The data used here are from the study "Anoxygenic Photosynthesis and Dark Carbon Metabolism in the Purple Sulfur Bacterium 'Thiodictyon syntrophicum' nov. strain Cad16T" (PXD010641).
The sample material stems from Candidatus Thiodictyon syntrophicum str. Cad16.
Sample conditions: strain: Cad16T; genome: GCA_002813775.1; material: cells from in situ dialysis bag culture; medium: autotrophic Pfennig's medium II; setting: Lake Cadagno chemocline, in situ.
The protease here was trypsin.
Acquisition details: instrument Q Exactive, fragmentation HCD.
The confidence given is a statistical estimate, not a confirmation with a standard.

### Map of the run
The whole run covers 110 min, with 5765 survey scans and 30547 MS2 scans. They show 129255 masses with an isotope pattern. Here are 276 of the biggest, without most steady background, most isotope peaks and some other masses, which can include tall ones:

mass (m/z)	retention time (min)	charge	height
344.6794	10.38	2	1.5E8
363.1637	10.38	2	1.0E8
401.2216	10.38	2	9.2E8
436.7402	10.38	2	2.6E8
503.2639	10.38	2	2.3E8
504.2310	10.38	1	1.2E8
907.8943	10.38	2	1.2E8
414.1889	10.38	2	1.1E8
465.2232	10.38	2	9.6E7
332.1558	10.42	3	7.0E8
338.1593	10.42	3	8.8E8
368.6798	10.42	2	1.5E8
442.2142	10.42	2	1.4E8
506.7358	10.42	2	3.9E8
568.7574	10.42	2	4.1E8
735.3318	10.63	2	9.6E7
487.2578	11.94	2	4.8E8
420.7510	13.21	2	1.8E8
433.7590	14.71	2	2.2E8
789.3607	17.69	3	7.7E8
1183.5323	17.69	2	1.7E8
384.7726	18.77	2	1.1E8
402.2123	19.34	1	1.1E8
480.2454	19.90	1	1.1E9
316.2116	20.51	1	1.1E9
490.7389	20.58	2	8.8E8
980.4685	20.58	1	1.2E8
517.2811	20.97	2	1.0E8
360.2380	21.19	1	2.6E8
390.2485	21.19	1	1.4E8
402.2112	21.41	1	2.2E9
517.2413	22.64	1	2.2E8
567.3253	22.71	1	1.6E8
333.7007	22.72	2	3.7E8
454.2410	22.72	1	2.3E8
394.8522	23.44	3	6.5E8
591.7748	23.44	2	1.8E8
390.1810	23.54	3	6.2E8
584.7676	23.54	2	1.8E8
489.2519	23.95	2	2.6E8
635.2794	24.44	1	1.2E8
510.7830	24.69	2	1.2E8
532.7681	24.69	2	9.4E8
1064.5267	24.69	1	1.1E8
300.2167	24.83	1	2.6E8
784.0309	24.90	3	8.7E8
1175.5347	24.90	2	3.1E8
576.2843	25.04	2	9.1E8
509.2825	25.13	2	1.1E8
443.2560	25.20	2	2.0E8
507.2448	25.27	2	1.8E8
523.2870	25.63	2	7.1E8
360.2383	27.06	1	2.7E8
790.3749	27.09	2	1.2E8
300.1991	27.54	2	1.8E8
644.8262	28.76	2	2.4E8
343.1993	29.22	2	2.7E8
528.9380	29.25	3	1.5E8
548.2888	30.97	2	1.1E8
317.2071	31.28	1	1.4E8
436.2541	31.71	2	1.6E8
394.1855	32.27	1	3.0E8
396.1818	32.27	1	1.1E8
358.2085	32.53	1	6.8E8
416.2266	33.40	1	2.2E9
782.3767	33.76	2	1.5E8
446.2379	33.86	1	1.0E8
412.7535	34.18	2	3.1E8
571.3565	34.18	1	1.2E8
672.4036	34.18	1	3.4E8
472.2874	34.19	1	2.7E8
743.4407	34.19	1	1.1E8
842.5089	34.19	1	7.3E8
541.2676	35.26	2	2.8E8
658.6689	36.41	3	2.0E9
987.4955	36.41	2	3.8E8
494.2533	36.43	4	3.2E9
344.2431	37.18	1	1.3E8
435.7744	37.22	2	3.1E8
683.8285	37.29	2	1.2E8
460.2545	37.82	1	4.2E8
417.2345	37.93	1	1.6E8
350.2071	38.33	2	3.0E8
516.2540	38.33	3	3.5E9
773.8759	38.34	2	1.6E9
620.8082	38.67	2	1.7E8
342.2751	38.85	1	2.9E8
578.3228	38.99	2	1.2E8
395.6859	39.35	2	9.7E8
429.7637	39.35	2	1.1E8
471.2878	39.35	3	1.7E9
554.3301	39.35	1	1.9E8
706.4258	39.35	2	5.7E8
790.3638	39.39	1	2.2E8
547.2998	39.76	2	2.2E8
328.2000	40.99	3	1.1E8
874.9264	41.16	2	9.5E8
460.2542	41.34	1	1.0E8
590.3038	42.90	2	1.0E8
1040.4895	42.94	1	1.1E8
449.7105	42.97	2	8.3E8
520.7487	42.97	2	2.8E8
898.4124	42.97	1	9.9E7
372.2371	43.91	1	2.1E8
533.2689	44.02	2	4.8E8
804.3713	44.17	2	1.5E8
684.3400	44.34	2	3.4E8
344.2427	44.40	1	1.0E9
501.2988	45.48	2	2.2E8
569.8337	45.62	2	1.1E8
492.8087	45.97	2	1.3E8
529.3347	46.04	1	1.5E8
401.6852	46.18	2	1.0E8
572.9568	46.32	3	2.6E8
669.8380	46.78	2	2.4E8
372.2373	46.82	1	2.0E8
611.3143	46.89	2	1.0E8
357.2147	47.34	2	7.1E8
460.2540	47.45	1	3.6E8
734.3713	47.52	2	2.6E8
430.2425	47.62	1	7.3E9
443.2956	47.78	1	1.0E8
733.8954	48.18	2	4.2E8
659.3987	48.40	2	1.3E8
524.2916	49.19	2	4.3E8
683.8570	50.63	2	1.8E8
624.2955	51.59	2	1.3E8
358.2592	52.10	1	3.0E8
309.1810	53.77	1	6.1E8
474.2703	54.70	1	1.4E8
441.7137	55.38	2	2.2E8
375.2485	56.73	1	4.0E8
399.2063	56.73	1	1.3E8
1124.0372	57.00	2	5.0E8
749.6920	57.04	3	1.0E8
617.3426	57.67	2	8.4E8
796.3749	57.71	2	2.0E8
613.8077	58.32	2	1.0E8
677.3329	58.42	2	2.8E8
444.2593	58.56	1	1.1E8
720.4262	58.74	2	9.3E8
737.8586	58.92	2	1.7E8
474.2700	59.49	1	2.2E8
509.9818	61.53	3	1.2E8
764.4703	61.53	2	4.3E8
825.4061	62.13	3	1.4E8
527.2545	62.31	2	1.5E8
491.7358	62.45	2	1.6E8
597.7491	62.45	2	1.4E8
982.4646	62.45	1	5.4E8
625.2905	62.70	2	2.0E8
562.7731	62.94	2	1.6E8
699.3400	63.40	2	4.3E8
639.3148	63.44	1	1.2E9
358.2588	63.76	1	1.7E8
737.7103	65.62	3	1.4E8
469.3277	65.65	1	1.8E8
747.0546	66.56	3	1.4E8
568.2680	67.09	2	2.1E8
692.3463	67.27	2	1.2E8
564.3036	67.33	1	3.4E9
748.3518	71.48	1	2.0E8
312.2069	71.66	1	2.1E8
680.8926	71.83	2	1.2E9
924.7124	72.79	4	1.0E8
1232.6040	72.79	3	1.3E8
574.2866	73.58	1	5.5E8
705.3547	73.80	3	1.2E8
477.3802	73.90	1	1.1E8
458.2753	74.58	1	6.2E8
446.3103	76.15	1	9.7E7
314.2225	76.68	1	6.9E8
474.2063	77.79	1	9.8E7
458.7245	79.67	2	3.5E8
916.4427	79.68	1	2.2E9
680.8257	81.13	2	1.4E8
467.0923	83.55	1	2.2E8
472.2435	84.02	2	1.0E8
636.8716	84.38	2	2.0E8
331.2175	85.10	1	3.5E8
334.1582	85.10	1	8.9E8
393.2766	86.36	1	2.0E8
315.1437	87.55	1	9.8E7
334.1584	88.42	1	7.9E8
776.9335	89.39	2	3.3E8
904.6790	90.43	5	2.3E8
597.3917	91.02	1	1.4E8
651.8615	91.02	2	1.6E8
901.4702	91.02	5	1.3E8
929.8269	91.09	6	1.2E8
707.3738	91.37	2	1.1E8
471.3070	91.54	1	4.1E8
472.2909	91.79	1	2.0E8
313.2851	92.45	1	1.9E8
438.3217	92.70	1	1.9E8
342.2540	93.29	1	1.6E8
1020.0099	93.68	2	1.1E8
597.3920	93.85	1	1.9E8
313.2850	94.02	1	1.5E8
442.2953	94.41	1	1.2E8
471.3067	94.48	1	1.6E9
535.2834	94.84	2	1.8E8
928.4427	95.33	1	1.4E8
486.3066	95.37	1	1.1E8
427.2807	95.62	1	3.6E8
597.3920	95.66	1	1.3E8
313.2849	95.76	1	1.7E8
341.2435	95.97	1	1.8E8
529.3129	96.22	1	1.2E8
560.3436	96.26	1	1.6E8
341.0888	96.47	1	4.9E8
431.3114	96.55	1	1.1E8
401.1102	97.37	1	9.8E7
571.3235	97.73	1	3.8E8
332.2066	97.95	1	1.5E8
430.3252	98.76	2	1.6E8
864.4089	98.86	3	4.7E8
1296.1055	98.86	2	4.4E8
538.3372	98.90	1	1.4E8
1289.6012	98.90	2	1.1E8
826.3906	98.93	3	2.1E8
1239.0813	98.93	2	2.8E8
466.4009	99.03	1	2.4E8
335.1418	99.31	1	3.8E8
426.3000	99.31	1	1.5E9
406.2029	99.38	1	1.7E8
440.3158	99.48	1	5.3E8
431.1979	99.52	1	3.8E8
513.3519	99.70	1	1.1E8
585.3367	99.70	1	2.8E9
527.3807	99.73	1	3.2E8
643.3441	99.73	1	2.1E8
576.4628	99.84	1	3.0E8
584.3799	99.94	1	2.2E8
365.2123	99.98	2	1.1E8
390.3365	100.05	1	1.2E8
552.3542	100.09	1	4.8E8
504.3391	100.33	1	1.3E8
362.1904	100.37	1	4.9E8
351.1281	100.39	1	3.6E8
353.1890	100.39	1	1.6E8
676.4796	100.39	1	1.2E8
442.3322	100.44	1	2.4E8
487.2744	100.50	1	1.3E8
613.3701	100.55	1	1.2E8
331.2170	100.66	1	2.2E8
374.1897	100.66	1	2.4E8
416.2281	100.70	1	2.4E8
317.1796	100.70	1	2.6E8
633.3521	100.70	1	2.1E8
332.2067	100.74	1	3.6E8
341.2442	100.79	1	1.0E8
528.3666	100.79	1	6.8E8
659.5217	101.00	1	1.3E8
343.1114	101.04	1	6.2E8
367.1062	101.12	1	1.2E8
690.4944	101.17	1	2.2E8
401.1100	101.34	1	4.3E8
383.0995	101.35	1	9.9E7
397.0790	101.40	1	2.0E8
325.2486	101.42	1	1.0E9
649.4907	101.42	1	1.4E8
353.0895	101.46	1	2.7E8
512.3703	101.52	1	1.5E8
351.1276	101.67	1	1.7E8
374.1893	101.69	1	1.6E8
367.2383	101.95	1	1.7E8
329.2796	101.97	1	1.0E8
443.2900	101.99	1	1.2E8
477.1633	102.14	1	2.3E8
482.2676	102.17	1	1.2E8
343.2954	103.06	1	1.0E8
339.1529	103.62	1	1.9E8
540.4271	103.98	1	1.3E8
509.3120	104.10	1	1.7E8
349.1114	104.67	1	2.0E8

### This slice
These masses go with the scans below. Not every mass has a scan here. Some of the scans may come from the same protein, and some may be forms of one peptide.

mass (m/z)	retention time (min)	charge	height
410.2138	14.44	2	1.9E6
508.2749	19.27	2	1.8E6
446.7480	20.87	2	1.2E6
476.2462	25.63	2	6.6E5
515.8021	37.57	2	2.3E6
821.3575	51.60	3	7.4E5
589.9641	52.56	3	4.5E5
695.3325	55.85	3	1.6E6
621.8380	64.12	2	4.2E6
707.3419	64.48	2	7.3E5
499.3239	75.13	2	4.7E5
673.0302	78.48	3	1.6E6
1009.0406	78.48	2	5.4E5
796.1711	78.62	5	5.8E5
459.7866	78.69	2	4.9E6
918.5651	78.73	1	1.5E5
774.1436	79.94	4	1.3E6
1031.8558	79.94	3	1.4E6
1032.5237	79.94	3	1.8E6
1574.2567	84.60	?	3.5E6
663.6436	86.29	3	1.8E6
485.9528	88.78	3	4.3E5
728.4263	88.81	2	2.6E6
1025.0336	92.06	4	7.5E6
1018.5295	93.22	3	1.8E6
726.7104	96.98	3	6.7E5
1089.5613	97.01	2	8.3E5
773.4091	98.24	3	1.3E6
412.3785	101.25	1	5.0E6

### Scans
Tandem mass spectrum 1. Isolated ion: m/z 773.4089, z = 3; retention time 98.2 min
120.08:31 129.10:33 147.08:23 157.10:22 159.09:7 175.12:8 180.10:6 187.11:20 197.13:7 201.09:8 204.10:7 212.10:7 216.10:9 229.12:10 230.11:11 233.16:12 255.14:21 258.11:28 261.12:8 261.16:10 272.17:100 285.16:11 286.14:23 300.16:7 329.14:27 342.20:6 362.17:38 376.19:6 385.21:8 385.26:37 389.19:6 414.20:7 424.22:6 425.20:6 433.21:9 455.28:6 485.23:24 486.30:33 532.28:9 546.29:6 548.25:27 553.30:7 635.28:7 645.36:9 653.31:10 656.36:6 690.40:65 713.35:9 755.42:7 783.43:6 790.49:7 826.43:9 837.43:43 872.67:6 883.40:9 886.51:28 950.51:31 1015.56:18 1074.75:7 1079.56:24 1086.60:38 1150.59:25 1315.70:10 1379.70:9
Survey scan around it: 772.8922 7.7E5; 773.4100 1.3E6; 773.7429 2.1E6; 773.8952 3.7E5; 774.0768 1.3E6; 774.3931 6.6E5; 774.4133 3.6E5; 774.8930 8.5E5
Candidate peptides:
1. GVQEALDLLTQAELM(ox)GFTLPR (confident, 99%)
Protein: Acyl-CoA dehydrogenase (THSYN_13025, A0A2K8U870, Candidatus Thiodictyon)
Peak assignments: y2 272.17, y6 690.40, y7 837.43, y10-CH4SO 1086.60, y3 385.26, y4 486.30, a2 129.10, y8 950.51, imm(F) 120.08, y8-CH4SO 886.51, int(QE) 258.11, int(QEA) 329.14, y10 1150.59, y9 1079.56, b5 485.23, b2 157.10, y2-NH3 255.14, y9-CH4SO 1015.56, b3 285.16, int(TQ) 230.11, int(LD) 229.12, y12-CH4SO 1315.70, y12 1379.70, b8 826.43, b7 713.35, y1 175.12, int(EA) 201.09, b4 414.20, int(TQ-H2O) 212.10, int(ALD) 300.16, int(LDL) 342.20, int(LDLL) 455.28

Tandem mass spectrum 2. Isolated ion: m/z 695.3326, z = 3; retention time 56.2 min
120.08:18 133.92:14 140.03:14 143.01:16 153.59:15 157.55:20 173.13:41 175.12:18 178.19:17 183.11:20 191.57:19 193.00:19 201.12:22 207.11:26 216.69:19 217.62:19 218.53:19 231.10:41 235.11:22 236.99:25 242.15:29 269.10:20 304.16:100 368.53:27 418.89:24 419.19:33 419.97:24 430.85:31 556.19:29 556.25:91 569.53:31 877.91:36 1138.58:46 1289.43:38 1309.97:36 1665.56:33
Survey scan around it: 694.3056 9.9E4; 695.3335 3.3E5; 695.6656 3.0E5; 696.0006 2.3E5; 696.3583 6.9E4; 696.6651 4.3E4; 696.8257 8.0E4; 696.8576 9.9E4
Candidate peptides:
1. VTEEQETEGLDLALHDER (probable, 90%)
Protein: Ammonium transporter (THSYN_00360, A0A2K8U1W6, Candidatus Thiodictyon)
Peak assignments: y2 304.16, y4 556.25, y10 1138.58, a2 173.13, y15++ 877.91, y3 419.19, b2 201.12, b2-H2O 183.11, y1 175.12

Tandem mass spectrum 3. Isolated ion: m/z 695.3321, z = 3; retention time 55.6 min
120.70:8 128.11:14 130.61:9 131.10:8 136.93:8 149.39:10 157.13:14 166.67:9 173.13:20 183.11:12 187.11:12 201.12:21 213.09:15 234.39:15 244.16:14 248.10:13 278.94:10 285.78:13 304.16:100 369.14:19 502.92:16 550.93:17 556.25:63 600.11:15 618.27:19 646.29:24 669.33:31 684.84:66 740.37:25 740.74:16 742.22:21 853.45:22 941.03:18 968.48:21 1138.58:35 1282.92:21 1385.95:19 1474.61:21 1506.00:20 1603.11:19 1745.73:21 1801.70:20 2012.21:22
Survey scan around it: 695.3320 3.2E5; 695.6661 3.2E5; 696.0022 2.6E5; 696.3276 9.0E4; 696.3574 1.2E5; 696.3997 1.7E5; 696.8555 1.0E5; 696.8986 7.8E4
The same precursor as scan 2. The peaks in common include scan 2's b2, y2, y4 and y10.
Candidate peptides:
1. VTEEQETEGLDLALHDER (confident, 99%)
Protein: Ammonium transporter (THSYN_00360, A0A2K8U1W6, Candidatus Thiodictyon)
Peak assignments: y2 304.16, y12++ 684.84, y4 556.25, y10 1138.58, y5 669.33, y6 740.37, y7 853.45, b2 201.12, y8 968.48, a2 173.13, b2-H2O 183.11

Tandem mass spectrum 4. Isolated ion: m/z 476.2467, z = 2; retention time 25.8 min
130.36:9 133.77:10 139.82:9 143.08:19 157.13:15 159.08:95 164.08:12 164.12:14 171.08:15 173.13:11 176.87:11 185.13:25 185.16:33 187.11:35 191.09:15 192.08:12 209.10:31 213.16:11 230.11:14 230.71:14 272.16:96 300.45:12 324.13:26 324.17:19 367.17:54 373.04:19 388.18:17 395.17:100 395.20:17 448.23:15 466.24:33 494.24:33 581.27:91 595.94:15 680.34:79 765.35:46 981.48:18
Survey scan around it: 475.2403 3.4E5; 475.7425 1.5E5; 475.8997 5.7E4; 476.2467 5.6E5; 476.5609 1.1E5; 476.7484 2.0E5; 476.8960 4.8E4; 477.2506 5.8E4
Candidate peptides:
1. TGLVADAHPA (confident, 98%)
Protein: DUF433 domain-containing protein (THSYN_31320, A0A2K8UIM3, Candidatus Thiodictyon)
Peak assignments: int(ADAH) 395.17, b3 272.16, b2 159.08, y6 581.27, y7 680.34, y2 187.11, int(DAH) 324.13, y3 324.17, y4 395.20

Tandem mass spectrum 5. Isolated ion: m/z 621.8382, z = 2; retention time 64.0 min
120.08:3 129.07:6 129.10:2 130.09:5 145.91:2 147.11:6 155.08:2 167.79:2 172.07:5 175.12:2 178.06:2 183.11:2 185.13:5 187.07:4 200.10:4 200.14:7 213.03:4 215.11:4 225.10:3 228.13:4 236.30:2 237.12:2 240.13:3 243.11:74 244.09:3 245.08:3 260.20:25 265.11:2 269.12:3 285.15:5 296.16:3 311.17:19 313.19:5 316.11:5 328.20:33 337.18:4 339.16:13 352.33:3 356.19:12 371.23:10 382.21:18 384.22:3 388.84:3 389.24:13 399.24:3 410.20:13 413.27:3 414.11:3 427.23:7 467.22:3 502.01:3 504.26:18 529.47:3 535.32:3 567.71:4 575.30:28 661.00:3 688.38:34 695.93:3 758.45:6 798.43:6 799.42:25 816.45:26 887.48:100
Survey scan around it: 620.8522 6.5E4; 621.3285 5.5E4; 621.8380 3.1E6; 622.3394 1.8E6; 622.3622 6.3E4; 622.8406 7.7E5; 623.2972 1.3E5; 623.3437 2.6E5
Candidate peptides:
1. AGNLAQLADELK (confident, 99%)
Protein: Acyl-CoA dehydrogenase (THSYN_13025, A0A2K8U870, Candidatus Thiodictyon)
Peak assignments: y8 887.48, b3 243.11, y6 688.38, a4 328.20, y5 575.30, y7 816.45, y7-NH3 799.42, y2 260.20, y4 504.26, b5-NH3 410.20, b4-NH3 339.16, y3 389.24, b4 356.19, y3-H2O 371.23, b5 427.23, int(NL-CO) 200.14, y7-H2O 798.43, y1 147.11, b2 129.07, int(GNL) 285.15, int(LAQ) 313.19, int(ADE) 316.11, int(GN) 172.07, y1-NH3 130.09, int(LA) 185.13, int(AQ) 200.10, int(AD) 187.07, a3 215.11, int(NL) 228.13, int(AQLA) 384.22, a5 399.24, int(DE) 245.08, b3-H2O 225.10, y1-H2O 129.10

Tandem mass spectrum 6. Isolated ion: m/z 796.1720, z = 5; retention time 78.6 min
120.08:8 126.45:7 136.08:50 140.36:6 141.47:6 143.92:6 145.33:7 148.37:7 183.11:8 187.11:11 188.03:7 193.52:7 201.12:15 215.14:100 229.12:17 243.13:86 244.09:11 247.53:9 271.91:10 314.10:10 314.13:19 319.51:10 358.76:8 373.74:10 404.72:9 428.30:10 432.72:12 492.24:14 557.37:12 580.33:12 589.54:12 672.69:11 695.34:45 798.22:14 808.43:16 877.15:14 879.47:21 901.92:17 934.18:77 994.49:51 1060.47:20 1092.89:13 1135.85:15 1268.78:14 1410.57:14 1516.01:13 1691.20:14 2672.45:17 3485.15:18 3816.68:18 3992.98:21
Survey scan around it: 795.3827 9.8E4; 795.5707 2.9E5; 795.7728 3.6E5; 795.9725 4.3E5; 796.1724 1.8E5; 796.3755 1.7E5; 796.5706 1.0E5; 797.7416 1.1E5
Candidate peptides:
1. LEEVVDIAEHGYTEAAHYNYAPTDYQDALDNYRK isolated at M+3 (possible, 60%)
Protein: Acyl-CoA dehydrogenase (THSYN_13025, A0A2K8U870, Candidatus Thiodictyon), if the peptide is right
Peak assignments: a2 215.14, b2 243.13, y8 994.49, imm(Y) 136.08, y5 695.34, y7 879.47, int(PTD) 314.13, int(EV) 229.12, y6 808.43, int(EV-CO) 201.12, y4 580.33, int(QD) 244.09, y6++ 404.72

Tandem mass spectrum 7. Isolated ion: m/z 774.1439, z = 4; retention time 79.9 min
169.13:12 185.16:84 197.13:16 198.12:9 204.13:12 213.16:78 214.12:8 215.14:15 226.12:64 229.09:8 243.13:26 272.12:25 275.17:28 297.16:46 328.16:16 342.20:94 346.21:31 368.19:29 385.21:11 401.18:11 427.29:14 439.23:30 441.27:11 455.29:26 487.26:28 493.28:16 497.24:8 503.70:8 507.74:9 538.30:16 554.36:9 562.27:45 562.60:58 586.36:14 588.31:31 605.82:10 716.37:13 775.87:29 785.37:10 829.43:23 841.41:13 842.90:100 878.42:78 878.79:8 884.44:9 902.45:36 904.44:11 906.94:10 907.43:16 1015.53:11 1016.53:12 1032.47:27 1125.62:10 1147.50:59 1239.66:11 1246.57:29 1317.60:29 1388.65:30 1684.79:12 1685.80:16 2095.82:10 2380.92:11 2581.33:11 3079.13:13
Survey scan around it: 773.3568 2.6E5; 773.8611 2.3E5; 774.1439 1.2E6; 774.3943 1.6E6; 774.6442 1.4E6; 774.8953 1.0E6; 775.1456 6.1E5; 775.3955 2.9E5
Candidate peptides:
1. VLEIVGDITANNVAPQAAAVDEEGSHFAAGK (confident, 99%)
Protein: Acyl-CoA dehydrogenase (THSYN_13025, A0A2K8U870, Candidatus Thiodictyon)
Peak assignments: y17++ 842.90, b3 342.20, a2 185.16, y18++ 878.42, b2 213.16, int(PQ) 226.12, y11 1147.50, y17+++ isotope 562.60, int(APQ) 297.16, y17+++ 562.27, y4 346.21, int(PQAAA) 439.23, y14 1388.65, y13 1317.60, int(APQA) 368.19, y12 1246.57, y3 275.17, y10 1032.47, int(LE) 243.13, b4 455.29, int(VGD) 272.12, int(NNV) 328.16, int(PQAAAV) 538.30, y5 493.28, int(IT-H2O) 197.13, y17 isotope 1685.80, int(IT) 215.14, a4 427.29, y2 204.13, y17 1684.79, b12 1239.66, int(IVGD) 385.21, int(TANN) 401.18, b11 1125.62, y16-H2O++ 785.37, int(PQ-CO) 198.12, y10-H2O++ 507.74, b5 554.36, int(NV) 214.12, int(NN) 229.09

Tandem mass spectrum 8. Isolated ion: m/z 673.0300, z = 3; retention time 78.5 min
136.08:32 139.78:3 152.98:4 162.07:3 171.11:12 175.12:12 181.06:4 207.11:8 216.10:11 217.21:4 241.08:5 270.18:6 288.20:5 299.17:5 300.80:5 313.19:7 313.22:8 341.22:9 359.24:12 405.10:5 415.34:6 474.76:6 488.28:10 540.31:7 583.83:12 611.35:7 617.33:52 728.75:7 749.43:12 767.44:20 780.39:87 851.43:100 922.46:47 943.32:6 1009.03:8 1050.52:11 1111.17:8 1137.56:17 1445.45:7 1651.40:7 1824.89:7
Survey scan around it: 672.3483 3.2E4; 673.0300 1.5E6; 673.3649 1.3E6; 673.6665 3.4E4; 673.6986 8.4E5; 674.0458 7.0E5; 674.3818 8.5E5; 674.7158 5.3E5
Candidate peptides:
1. LGVAAQGLGISQAAYEEALR (confident, 99%)
Protein: Acyl-CoA dehydrogenase (THSYN_13025, A0A2K8U870, Candidatus Thiodictyon)
Peak assignments: y7 851.43, y6 780.39, y5 617.33, y8 922.46, imm(Y) 136.08, b9 767.44, y10 1137.56, b2 171.11, y3 359.24, b9-H2O 749.43, y1 175.12, int(SQ) 216.10, y9 1050.52, y4 488.28, b4 341.22, a4 313.22, p++ 1009.03, b6 540.31, b3 270.18, y2 288.20, int(QGL) 299.17

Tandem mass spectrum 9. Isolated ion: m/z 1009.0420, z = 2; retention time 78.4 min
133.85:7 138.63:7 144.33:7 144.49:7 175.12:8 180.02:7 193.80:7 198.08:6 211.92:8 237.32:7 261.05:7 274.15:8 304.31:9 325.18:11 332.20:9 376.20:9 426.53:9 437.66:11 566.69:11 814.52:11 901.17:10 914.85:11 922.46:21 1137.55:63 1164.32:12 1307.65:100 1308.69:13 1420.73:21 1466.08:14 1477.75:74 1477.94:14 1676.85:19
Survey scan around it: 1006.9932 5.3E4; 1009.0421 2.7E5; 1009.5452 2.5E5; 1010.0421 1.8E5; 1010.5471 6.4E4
The same neutral mass as scan 8, in a different charge state and at about the same time. Shared peaks include that scan's y1, y8 and y10.
Candidate peptides:
1. LGVAAQGLGISQAAYEEALR (probable, 90%)
Protein: Acyl-CoA dehydrogenase (THSYN_13025, A0A2K8U870, Candidatus Thiodictyon)
Peak assignments: y12 1307.65, y14 1477.75, y10 1137.55, y8 922.46, y13 1420.73, y16 1676.85, y1 175.12

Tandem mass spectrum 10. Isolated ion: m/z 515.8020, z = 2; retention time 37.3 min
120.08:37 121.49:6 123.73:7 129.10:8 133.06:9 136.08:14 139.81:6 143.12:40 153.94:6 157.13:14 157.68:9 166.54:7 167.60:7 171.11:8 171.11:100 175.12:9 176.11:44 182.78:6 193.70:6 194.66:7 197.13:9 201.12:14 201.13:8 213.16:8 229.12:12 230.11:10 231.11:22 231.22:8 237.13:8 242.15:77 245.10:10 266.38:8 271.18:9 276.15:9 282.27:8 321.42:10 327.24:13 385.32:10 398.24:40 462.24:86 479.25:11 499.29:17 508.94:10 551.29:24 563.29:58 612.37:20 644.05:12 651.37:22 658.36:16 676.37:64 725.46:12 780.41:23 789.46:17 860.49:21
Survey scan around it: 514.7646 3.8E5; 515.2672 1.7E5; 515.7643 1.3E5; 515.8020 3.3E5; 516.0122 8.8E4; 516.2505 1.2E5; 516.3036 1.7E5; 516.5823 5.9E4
Candidate peptides:
1. VAALLTPM(ox)AK (confident, 99%)
Protein: Acyl-CoA dehydrogenase (THSYN_13025, A0A2K8U870, Candidatus Thiodictyon)
Peak assignments: b2 171.11, y4 462.24, b3 242.15, y6 676.37, y5 563.29, y4-CH4SO 398.24, a2 143.12, y8 860.49, y6-CH4SO 612.37, y5-CH4SO 499.29, y7 789.46, y6-H2O 658.36, y2-NH3 201.12, y7-CH4SO 725.46, int(PM(ox)) 245.10, y1-H2O 129.10

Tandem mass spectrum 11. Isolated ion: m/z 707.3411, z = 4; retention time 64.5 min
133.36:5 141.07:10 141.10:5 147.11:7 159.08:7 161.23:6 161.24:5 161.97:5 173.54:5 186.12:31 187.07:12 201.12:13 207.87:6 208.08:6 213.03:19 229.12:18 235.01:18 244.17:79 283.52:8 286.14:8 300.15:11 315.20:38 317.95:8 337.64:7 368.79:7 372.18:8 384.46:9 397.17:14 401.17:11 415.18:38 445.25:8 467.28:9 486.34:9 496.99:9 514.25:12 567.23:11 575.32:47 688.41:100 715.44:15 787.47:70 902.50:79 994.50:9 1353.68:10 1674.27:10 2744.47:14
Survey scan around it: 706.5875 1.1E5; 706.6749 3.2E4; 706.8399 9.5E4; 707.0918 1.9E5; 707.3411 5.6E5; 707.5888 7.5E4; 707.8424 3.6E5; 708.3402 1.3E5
Candidate peptides: unassigned

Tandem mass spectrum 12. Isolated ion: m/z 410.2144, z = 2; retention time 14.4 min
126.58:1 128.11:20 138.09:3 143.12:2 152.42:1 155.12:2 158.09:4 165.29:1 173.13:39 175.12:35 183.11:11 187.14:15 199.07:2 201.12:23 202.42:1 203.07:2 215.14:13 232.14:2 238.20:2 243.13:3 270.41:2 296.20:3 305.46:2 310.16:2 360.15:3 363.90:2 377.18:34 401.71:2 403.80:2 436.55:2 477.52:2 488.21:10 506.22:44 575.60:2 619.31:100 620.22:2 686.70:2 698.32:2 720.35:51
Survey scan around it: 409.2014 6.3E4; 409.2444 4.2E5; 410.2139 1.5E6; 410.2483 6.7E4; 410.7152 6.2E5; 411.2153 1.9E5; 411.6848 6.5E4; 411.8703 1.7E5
Candidate peptides:
1. VTLESDR (confident, 99%)
Protein: Acyl-CoA dehydrogenase (THSYN_13025, A0A2K8U870, Candidatus Thiodictyon)
Peak assignments: y5 619.31, y6 720.35, y4 506.22, a2 173.13, y1 175.12, y3 377.18, b2 201.12, int(TL-CO) 187.14, int(TL) 215.14, b2-H2O 183.11, y4-H2O 488.21, y1-NH3 158.09, b3-H2O 296.20, int(LE) 243.13, y3-NH3 360.15, int(SD) 203.07, y5++ 310.16

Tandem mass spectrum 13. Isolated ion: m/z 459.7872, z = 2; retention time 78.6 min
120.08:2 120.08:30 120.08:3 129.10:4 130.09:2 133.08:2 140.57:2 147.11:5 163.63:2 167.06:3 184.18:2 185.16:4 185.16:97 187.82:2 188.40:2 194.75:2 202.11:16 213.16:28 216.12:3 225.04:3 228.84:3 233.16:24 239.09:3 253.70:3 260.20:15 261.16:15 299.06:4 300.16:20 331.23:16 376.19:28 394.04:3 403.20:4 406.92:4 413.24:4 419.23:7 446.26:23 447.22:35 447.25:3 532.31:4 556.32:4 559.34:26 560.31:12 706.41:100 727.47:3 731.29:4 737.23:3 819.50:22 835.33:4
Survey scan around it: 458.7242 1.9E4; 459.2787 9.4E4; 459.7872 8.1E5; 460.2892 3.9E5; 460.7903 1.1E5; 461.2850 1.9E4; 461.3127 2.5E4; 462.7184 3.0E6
Candidate peptides:
1. VLFLDALK (confident, 99%)
Protein: Acyl-CoA dehydrogenase (THSYN_13025, A0A2K8U870, Candidatus Thiodictyon)
Peak assignments: y6 706.41, a2 185.16, int(FLDA) 447.22, imm(F) 120.08, b2 213.16, int(FLD) 376.19, y5 559.34, int(LF-CO) 233.16, y4 446.26, y7 819.50, int(LDA) 300.16, y3 331.23, int(LF) 261.16, y2 260.20, y1 147.11, y1-H2O 129.10, int(LDAL) 413.24, y1-NH3 130.09

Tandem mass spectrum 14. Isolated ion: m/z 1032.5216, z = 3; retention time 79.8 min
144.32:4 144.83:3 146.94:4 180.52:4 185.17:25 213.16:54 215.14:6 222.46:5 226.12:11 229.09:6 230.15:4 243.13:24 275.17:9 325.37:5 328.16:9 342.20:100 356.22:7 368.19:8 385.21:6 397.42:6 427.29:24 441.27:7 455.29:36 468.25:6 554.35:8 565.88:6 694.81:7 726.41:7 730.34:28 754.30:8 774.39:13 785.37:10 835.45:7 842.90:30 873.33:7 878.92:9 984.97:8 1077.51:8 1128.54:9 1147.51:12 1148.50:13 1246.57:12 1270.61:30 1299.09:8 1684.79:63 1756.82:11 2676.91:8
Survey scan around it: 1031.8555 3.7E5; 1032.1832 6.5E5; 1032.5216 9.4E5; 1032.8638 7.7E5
Candidate peptides:
1. VLEIVGDITANNVAPQAAAVDEEGSHFAAGK isolated at M+2 (probable, 90%)
Protein: Acyl-CoA dehydrogenase (THSYN_13025, A0A2K8U870, Candidatus Thiodictyon)
Peak assignments: b3 342.20, y17 1684.79, b2 213.16, b4 455.29, y17++ 842.90, y26++ 1270.61, y15++ 730.34, a2 185.17, a4 427.29, int(LE) 243.13, y11 isotope 1148.50, y8 774.39, y11 1147.51, y12 1246.57, int(PQ) 226.12, y16-H2O++ 785.37, y3 275.17, int(NNV) 328.16, y22++ 1077.51, b5 554.35, y20++ 984.97, int(APQA) 368.19, int(LEI) 356.22, b7 726.41, int(IT) 215.14, int(IVGD) 385.21, int(NN) 229.09

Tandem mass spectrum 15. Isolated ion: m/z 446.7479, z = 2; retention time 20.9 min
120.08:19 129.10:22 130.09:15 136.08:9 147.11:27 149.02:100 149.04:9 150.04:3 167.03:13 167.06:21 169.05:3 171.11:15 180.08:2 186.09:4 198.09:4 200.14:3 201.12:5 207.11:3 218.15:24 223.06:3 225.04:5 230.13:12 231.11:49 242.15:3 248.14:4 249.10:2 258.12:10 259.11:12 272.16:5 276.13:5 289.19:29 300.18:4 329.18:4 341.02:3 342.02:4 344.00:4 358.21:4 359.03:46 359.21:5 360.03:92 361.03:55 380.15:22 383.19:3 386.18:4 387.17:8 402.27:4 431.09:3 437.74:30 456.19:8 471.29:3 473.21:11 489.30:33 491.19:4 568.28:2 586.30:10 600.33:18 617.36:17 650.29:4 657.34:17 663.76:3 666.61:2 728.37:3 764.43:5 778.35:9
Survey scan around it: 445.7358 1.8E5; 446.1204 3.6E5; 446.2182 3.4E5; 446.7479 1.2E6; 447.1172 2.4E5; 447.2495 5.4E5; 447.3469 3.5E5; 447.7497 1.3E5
Candidate peptides:
1. QFQSIAAK (confident, 99%)
Protein: Acyl-CoA dehydrogenase (THSYN_13025, A0A2K8U870, Candidatus Thiodictyon)
Peak assignments: y5 489.30, p-H2O++ 437.74, y3 289.19, y1 147.11, y2 218.15, y1-H2O 129.10, imm(F) 120.08, y6-NH3 600.33, b6-H2O 657.34, y6 617.36, y1-NH3 130.09, b2-NH3 259.11, b4-H2O 473.21, b5-H2O 586.30, b2-H2O 258.12, b3-NH3 387.17, y7 764.43, y2-NH3 201.12, y3-NH3 272.16, b2 276.13, b3-H2O 386.18, a2 248.14, y4 402.27, y6-H2O++ 300.18, int(QSI) 329.18, b7-H2O 728.37, y2-H2O 200.14, y5-H2O 471.29

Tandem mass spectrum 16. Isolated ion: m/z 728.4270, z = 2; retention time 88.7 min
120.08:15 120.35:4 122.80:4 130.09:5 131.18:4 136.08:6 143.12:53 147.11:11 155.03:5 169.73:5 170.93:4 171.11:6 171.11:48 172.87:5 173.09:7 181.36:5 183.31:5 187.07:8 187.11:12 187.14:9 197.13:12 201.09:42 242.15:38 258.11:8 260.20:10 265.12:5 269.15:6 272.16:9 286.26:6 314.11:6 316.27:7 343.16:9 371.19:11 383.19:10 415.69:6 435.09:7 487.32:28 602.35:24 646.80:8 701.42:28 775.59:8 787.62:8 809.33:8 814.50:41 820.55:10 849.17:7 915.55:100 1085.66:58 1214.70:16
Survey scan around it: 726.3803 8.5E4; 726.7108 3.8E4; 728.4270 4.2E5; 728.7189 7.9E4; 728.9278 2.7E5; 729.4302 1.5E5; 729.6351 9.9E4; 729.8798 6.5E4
Candidate peptides:
1. GLAEGLTIVDQVIK (confident, 99%)
Protein: Ammonium transporter (THSYN_00360, A0A2K8U1W6, Candidatus Thiodictyon)
Peak assignments: y8 915.55, y10 1085.66, a2 143.12, b2 171.11, int(AE) 201.09, y7 814.50, b3 242.15, y4 487.32, y6 701.42, y5 602.35, y11 1214.70, y1 147.11, b4 371.19, y2 260.20, int(VDQ) 343.16, int(GLT) 272.16, int(AEG) 258.11, int(EG) 187.07, int(AE-CO) 173.09, y1-NH3 130.09

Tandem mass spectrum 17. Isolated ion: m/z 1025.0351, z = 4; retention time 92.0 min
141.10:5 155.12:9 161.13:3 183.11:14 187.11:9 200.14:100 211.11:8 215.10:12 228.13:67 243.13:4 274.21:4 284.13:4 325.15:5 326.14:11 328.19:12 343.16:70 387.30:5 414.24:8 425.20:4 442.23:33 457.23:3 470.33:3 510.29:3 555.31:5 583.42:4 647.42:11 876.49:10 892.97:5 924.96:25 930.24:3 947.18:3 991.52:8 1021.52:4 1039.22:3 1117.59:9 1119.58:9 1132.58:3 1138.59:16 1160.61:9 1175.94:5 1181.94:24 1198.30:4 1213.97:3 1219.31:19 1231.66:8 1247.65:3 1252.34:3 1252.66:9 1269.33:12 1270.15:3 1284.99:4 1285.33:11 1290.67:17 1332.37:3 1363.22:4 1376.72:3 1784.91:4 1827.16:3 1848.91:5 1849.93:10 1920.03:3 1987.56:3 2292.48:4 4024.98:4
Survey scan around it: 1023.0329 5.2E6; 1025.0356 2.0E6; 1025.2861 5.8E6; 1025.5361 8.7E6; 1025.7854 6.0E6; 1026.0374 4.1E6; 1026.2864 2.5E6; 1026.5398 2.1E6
Candidate peptides: not identified

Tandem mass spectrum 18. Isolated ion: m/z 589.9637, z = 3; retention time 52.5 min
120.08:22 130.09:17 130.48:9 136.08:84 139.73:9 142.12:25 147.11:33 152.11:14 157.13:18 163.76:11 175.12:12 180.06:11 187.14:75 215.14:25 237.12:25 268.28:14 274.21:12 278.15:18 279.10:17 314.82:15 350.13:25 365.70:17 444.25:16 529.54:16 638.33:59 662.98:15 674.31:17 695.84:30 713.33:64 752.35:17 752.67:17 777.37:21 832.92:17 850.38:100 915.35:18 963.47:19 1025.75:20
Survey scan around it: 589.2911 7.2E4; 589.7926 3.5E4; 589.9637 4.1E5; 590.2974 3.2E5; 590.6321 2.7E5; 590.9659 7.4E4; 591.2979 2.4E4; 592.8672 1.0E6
Candidate peptides:
1. ITYDALQIHGGTGYMK (confident, 99%)
Protein: Acyl-CoA dehydrogenase (THSYN_13025, A0A2K8U870, Candidatus Thiodictyon)
Peak assignments: y8 850.38, imm(Y) 136.08, a2 187.14, y7 713.33, y12++ 638.33, y1 147.11, y13++ 695.84, int(YDA) 350.13, b2 215.14, y14++ 777.37, y9 963.47, y2 278.15, y1-NH3 130.09, int(YD) 279.10

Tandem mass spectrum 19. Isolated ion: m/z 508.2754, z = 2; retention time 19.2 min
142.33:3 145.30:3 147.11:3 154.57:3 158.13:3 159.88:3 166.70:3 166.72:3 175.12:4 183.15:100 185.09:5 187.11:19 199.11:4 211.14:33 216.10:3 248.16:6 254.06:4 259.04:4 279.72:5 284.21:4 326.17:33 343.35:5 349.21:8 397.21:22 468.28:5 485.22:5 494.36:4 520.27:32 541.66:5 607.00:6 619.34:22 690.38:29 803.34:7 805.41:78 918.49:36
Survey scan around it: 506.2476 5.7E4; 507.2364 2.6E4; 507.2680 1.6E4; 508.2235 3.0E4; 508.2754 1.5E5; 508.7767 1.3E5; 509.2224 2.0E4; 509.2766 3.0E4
Candidate peptides: no confident match

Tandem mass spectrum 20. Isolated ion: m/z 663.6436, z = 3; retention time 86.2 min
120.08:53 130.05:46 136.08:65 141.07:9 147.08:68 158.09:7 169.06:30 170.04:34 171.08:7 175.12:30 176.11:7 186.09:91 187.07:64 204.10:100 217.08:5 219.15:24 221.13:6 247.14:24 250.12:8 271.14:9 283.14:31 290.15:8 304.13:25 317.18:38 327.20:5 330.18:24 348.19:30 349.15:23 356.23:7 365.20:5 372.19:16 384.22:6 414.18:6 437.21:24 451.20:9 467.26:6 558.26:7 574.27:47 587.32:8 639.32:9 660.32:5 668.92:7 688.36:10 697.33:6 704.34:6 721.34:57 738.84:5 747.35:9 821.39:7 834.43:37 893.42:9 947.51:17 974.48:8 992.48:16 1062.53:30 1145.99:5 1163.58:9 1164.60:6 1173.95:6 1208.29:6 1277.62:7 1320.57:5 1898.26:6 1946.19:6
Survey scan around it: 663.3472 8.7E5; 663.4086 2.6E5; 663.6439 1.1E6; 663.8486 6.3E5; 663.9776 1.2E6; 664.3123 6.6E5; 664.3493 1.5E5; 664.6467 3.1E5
Candidate peptides:
1. ANYFTDNTDLLFHFDR (confident, 99%)
Protein: Acyl-CoA dehydrogenase (THSYN_13025, A0A2K8U870, Candidatus Thiodictyon)
Peak assignments: b2 186.09, imm(Y) 136.08, y5 721.34, imm(F) 120.08, y4 574.27, y6 834.43, b2-NH3 169.06, y1 175.12, y8 1062.53, y3 437.21, b3 349.15, y7 947.51, y10++ 639.32, y14-H2O++ 893.42, y12++ 747.35, y9 1163.58, y2 290.15, y10 1277.62, a2 158.09, y12-NH3++ 738.84, int(TD) 217.08

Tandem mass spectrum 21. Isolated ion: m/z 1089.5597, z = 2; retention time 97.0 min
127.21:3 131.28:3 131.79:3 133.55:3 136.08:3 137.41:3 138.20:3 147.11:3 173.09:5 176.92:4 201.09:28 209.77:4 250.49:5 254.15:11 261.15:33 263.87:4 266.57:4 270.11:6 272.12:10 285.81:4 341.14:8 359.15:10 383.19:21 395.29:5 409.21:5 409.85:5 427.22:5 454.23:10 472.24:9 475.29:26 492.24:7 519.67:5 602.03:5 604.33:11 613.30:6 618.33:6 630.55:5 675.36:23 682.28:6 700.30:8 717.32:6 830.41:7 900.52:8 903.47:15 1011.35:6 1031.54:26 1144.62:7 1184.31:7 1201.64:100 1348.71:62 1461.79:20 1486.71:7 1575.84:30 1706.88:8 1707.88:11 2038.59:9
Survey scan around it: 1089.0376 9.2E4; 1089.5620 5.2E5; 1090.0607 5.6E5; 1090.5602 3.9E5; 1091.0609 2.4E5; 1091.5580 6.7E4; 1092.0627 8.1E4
Candidate peptides:
1. AEASLMNLFGLQDIAETINK (confident, 99%)
Protein: Acyl-CoA dehydrogenase (THSYN_13025, A0A2K8U870, Candidatus Thiodictyon)
Peak assignments: y11 1201.64, y12 1348.71, y2 261.15, y14 1575.84, b2 201.09, y9 1031.54, y4 475.29, y6 675.36, y13 1461.79, y8 903.47, y5 604.33, y15 isotope 1707.88, b5-H2O 454.23, b4 359.15, b3 272.12, b5 472.24, y15 1706.88, b4-H2O 341.14, b7-NH3 700.30, b8 830.41, y10 1144.62, b7 717.32, a2 173.09, y1 147.11

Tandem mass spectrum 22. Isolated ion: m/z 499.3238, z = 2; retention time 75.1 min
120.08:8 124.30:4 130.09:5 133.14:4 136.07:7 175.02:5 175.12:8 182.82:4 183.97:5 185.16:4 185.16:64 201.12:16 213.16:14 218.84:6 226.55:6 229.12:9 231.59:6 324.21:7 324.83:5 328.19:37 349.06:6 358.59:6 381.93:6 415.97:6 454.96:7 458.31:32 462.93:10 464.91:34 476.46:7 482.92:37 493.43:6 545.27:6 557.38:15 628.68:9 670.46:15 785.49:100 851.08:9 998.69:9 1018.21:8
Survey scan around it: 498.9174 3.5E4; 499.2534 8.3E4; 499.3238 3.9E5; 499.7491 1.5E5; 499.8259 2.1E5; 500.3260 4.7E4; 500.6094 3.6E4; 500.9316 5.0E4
Candidate peptides:
1. LVDLVIGLR (confident, 99%)
Protein: Ammonium transporter (THSYN_00360, A0A2K8U1W6, Candidatus Thiodictyon)
Peak assignments: y7 785.49, a2 185.16, b3 328.19, y4 458.31, int(DL-CO) 201.12, y6 670.46, y5 557.38, b2 213.16, int(DL) 229.12, y1 175.12

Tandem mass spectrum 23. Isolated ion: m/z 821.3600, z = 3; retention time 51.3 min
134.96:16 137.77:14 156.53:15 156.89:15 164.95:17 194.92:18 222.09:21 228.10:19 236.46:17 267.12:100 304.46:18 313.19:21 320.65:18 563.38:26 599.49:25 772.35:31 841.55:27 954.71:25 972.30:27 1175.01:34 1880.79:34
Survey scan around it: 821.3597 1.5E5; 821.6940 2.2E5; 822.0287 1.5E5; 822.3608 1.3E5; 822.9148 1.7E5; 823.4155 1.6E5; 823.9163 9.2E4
Candidate peptides: unassigned

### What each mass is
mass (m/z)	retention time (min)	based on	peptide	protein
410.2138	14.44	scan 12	VTLESDR	Acyl-CoA dehydrogenase (A0A2K8U870)
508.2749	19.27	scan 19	no label	-
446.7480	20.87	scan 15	QFQSIAAK	Acyl-CoA dehydrogenase (A0A2K8U870)
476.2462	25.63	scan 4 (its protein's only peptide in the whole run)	TGLVADAHPA	DUF433 domain-containing protein (A0A2K8UIM3) (rests on one peptide)
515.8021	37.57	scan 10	VAALLTPM(ox)AK	Acyl-CoA dehydrogenase (A0A2K8U870)
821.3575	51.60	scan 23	no label	-
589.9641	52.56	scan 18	ITYDALQIHGGTGYMK	Acyl-CoA dehydrogenase (A0A2K8U870)
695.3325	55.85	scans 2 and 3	VTEEQETEGLDLALHDER	Ammonium transporter (A0A2K8U1W6)
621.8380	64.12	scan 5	AGNLAQLADELK	Acyl-CoA dehydrogenase (A0A2K8U870)
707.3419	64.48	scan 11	no label	-
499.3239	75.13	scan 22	LVDLVIGLR	Ammonium transporter (A0A2K8U1W6)
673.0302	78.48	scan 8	LGVAAQGLGISQAAYEEALR	Acyl-CoA dehydrogenase (A0A2K8U870)
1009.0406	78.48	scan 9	LGVAAQGLGISQAAYEEALR	Acyl-CoA dehydrogenase (A0A2K8U870)
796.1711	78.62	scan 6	LEEVVDIAEHGYTEAAHYNYAPTDYQDALDNYRK isolated at M+3 (uncertain)	Acyl-CoA dehydrogenase (A0A2K8U870), if the peptide is right
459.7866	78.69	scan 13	VLFLDALK	Acyl-CoA dehydrogenase (A0A2K8U870)
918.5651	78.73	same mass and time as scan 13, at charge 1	VLFLDALK	Acyl-CoA dehydrogenase (A0A2K8U870)
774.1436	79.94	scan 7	VLEIVGDITANNVAPQAAAVDEEGSHFAAGK	Acyl-CoA dehydrogenase (A0A2K8U870)
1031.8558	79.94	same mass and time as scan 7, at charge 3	VLEIVGDITANNVAPQAAAVDEEGSHFAAGK	Acyl-CoA dehydrogenase (A0A2K8U870)
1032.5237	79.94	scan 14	VLEIVGDITANNVAPQAAAVDEEGSHFAAGK isolated at M+2	Acyl-CoA dehydrogenase (A0A2K8U870)
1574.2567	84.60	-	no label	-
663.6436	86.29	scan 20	ANYFTDNTDLLFHFDR	Acyl-CoA dehydrogenase (A0A2K8U870)
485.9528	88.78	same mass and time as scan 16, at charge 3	GLAEGLTIVDQVIK	Ammonium transporter (A0A2K8U1W6)
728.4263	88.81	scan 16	GLAEGLTIVDQVIK	Ammonium transporter (A0A2K8U1W6)
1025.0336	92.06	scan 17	no label	-
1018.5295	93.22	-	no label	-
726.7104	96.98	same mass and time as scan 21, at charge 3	AEASLMNLFGLQDIAETINK	Acyl-CoA dehydrogenase (A0A2K8U870)
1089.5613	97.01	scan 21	AEASLMNLFGLQDIAETINK	Acyl-CoA dehydrogenase (A0A2K8U870)
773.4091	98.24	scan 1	GVQEALDLLTQAELM(ox)GFTLPR	Acyl-CoA dehydrogenase (A0A2K8U870)
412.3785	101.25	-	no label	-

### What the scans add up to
- Scans 1, 5, 7, 8, 9, 10, 12, 13, 14, 15, 18, 20 and 21: 11 peptides of Acyl-CoA dehydrogenase (THSYN_13025, A0A2K8U870, Candidatus Thiodictyon). These scans cover residues 2-17, 54-84, 90-110, 132-151, 293-312, 339-345, 388-397, 407-422, 472-483, 487-494 and 503-510 of its 573 residues. Scan 6 may belong here too.
- Scans 2, 3, 16 and 22: 3 peptides of Ammonium transporter (THSYN_00360, A0A2K8U1W6, Candidatus Thiodictyon). These scans cover residues 375-388 and 410-436 of its 440 residues.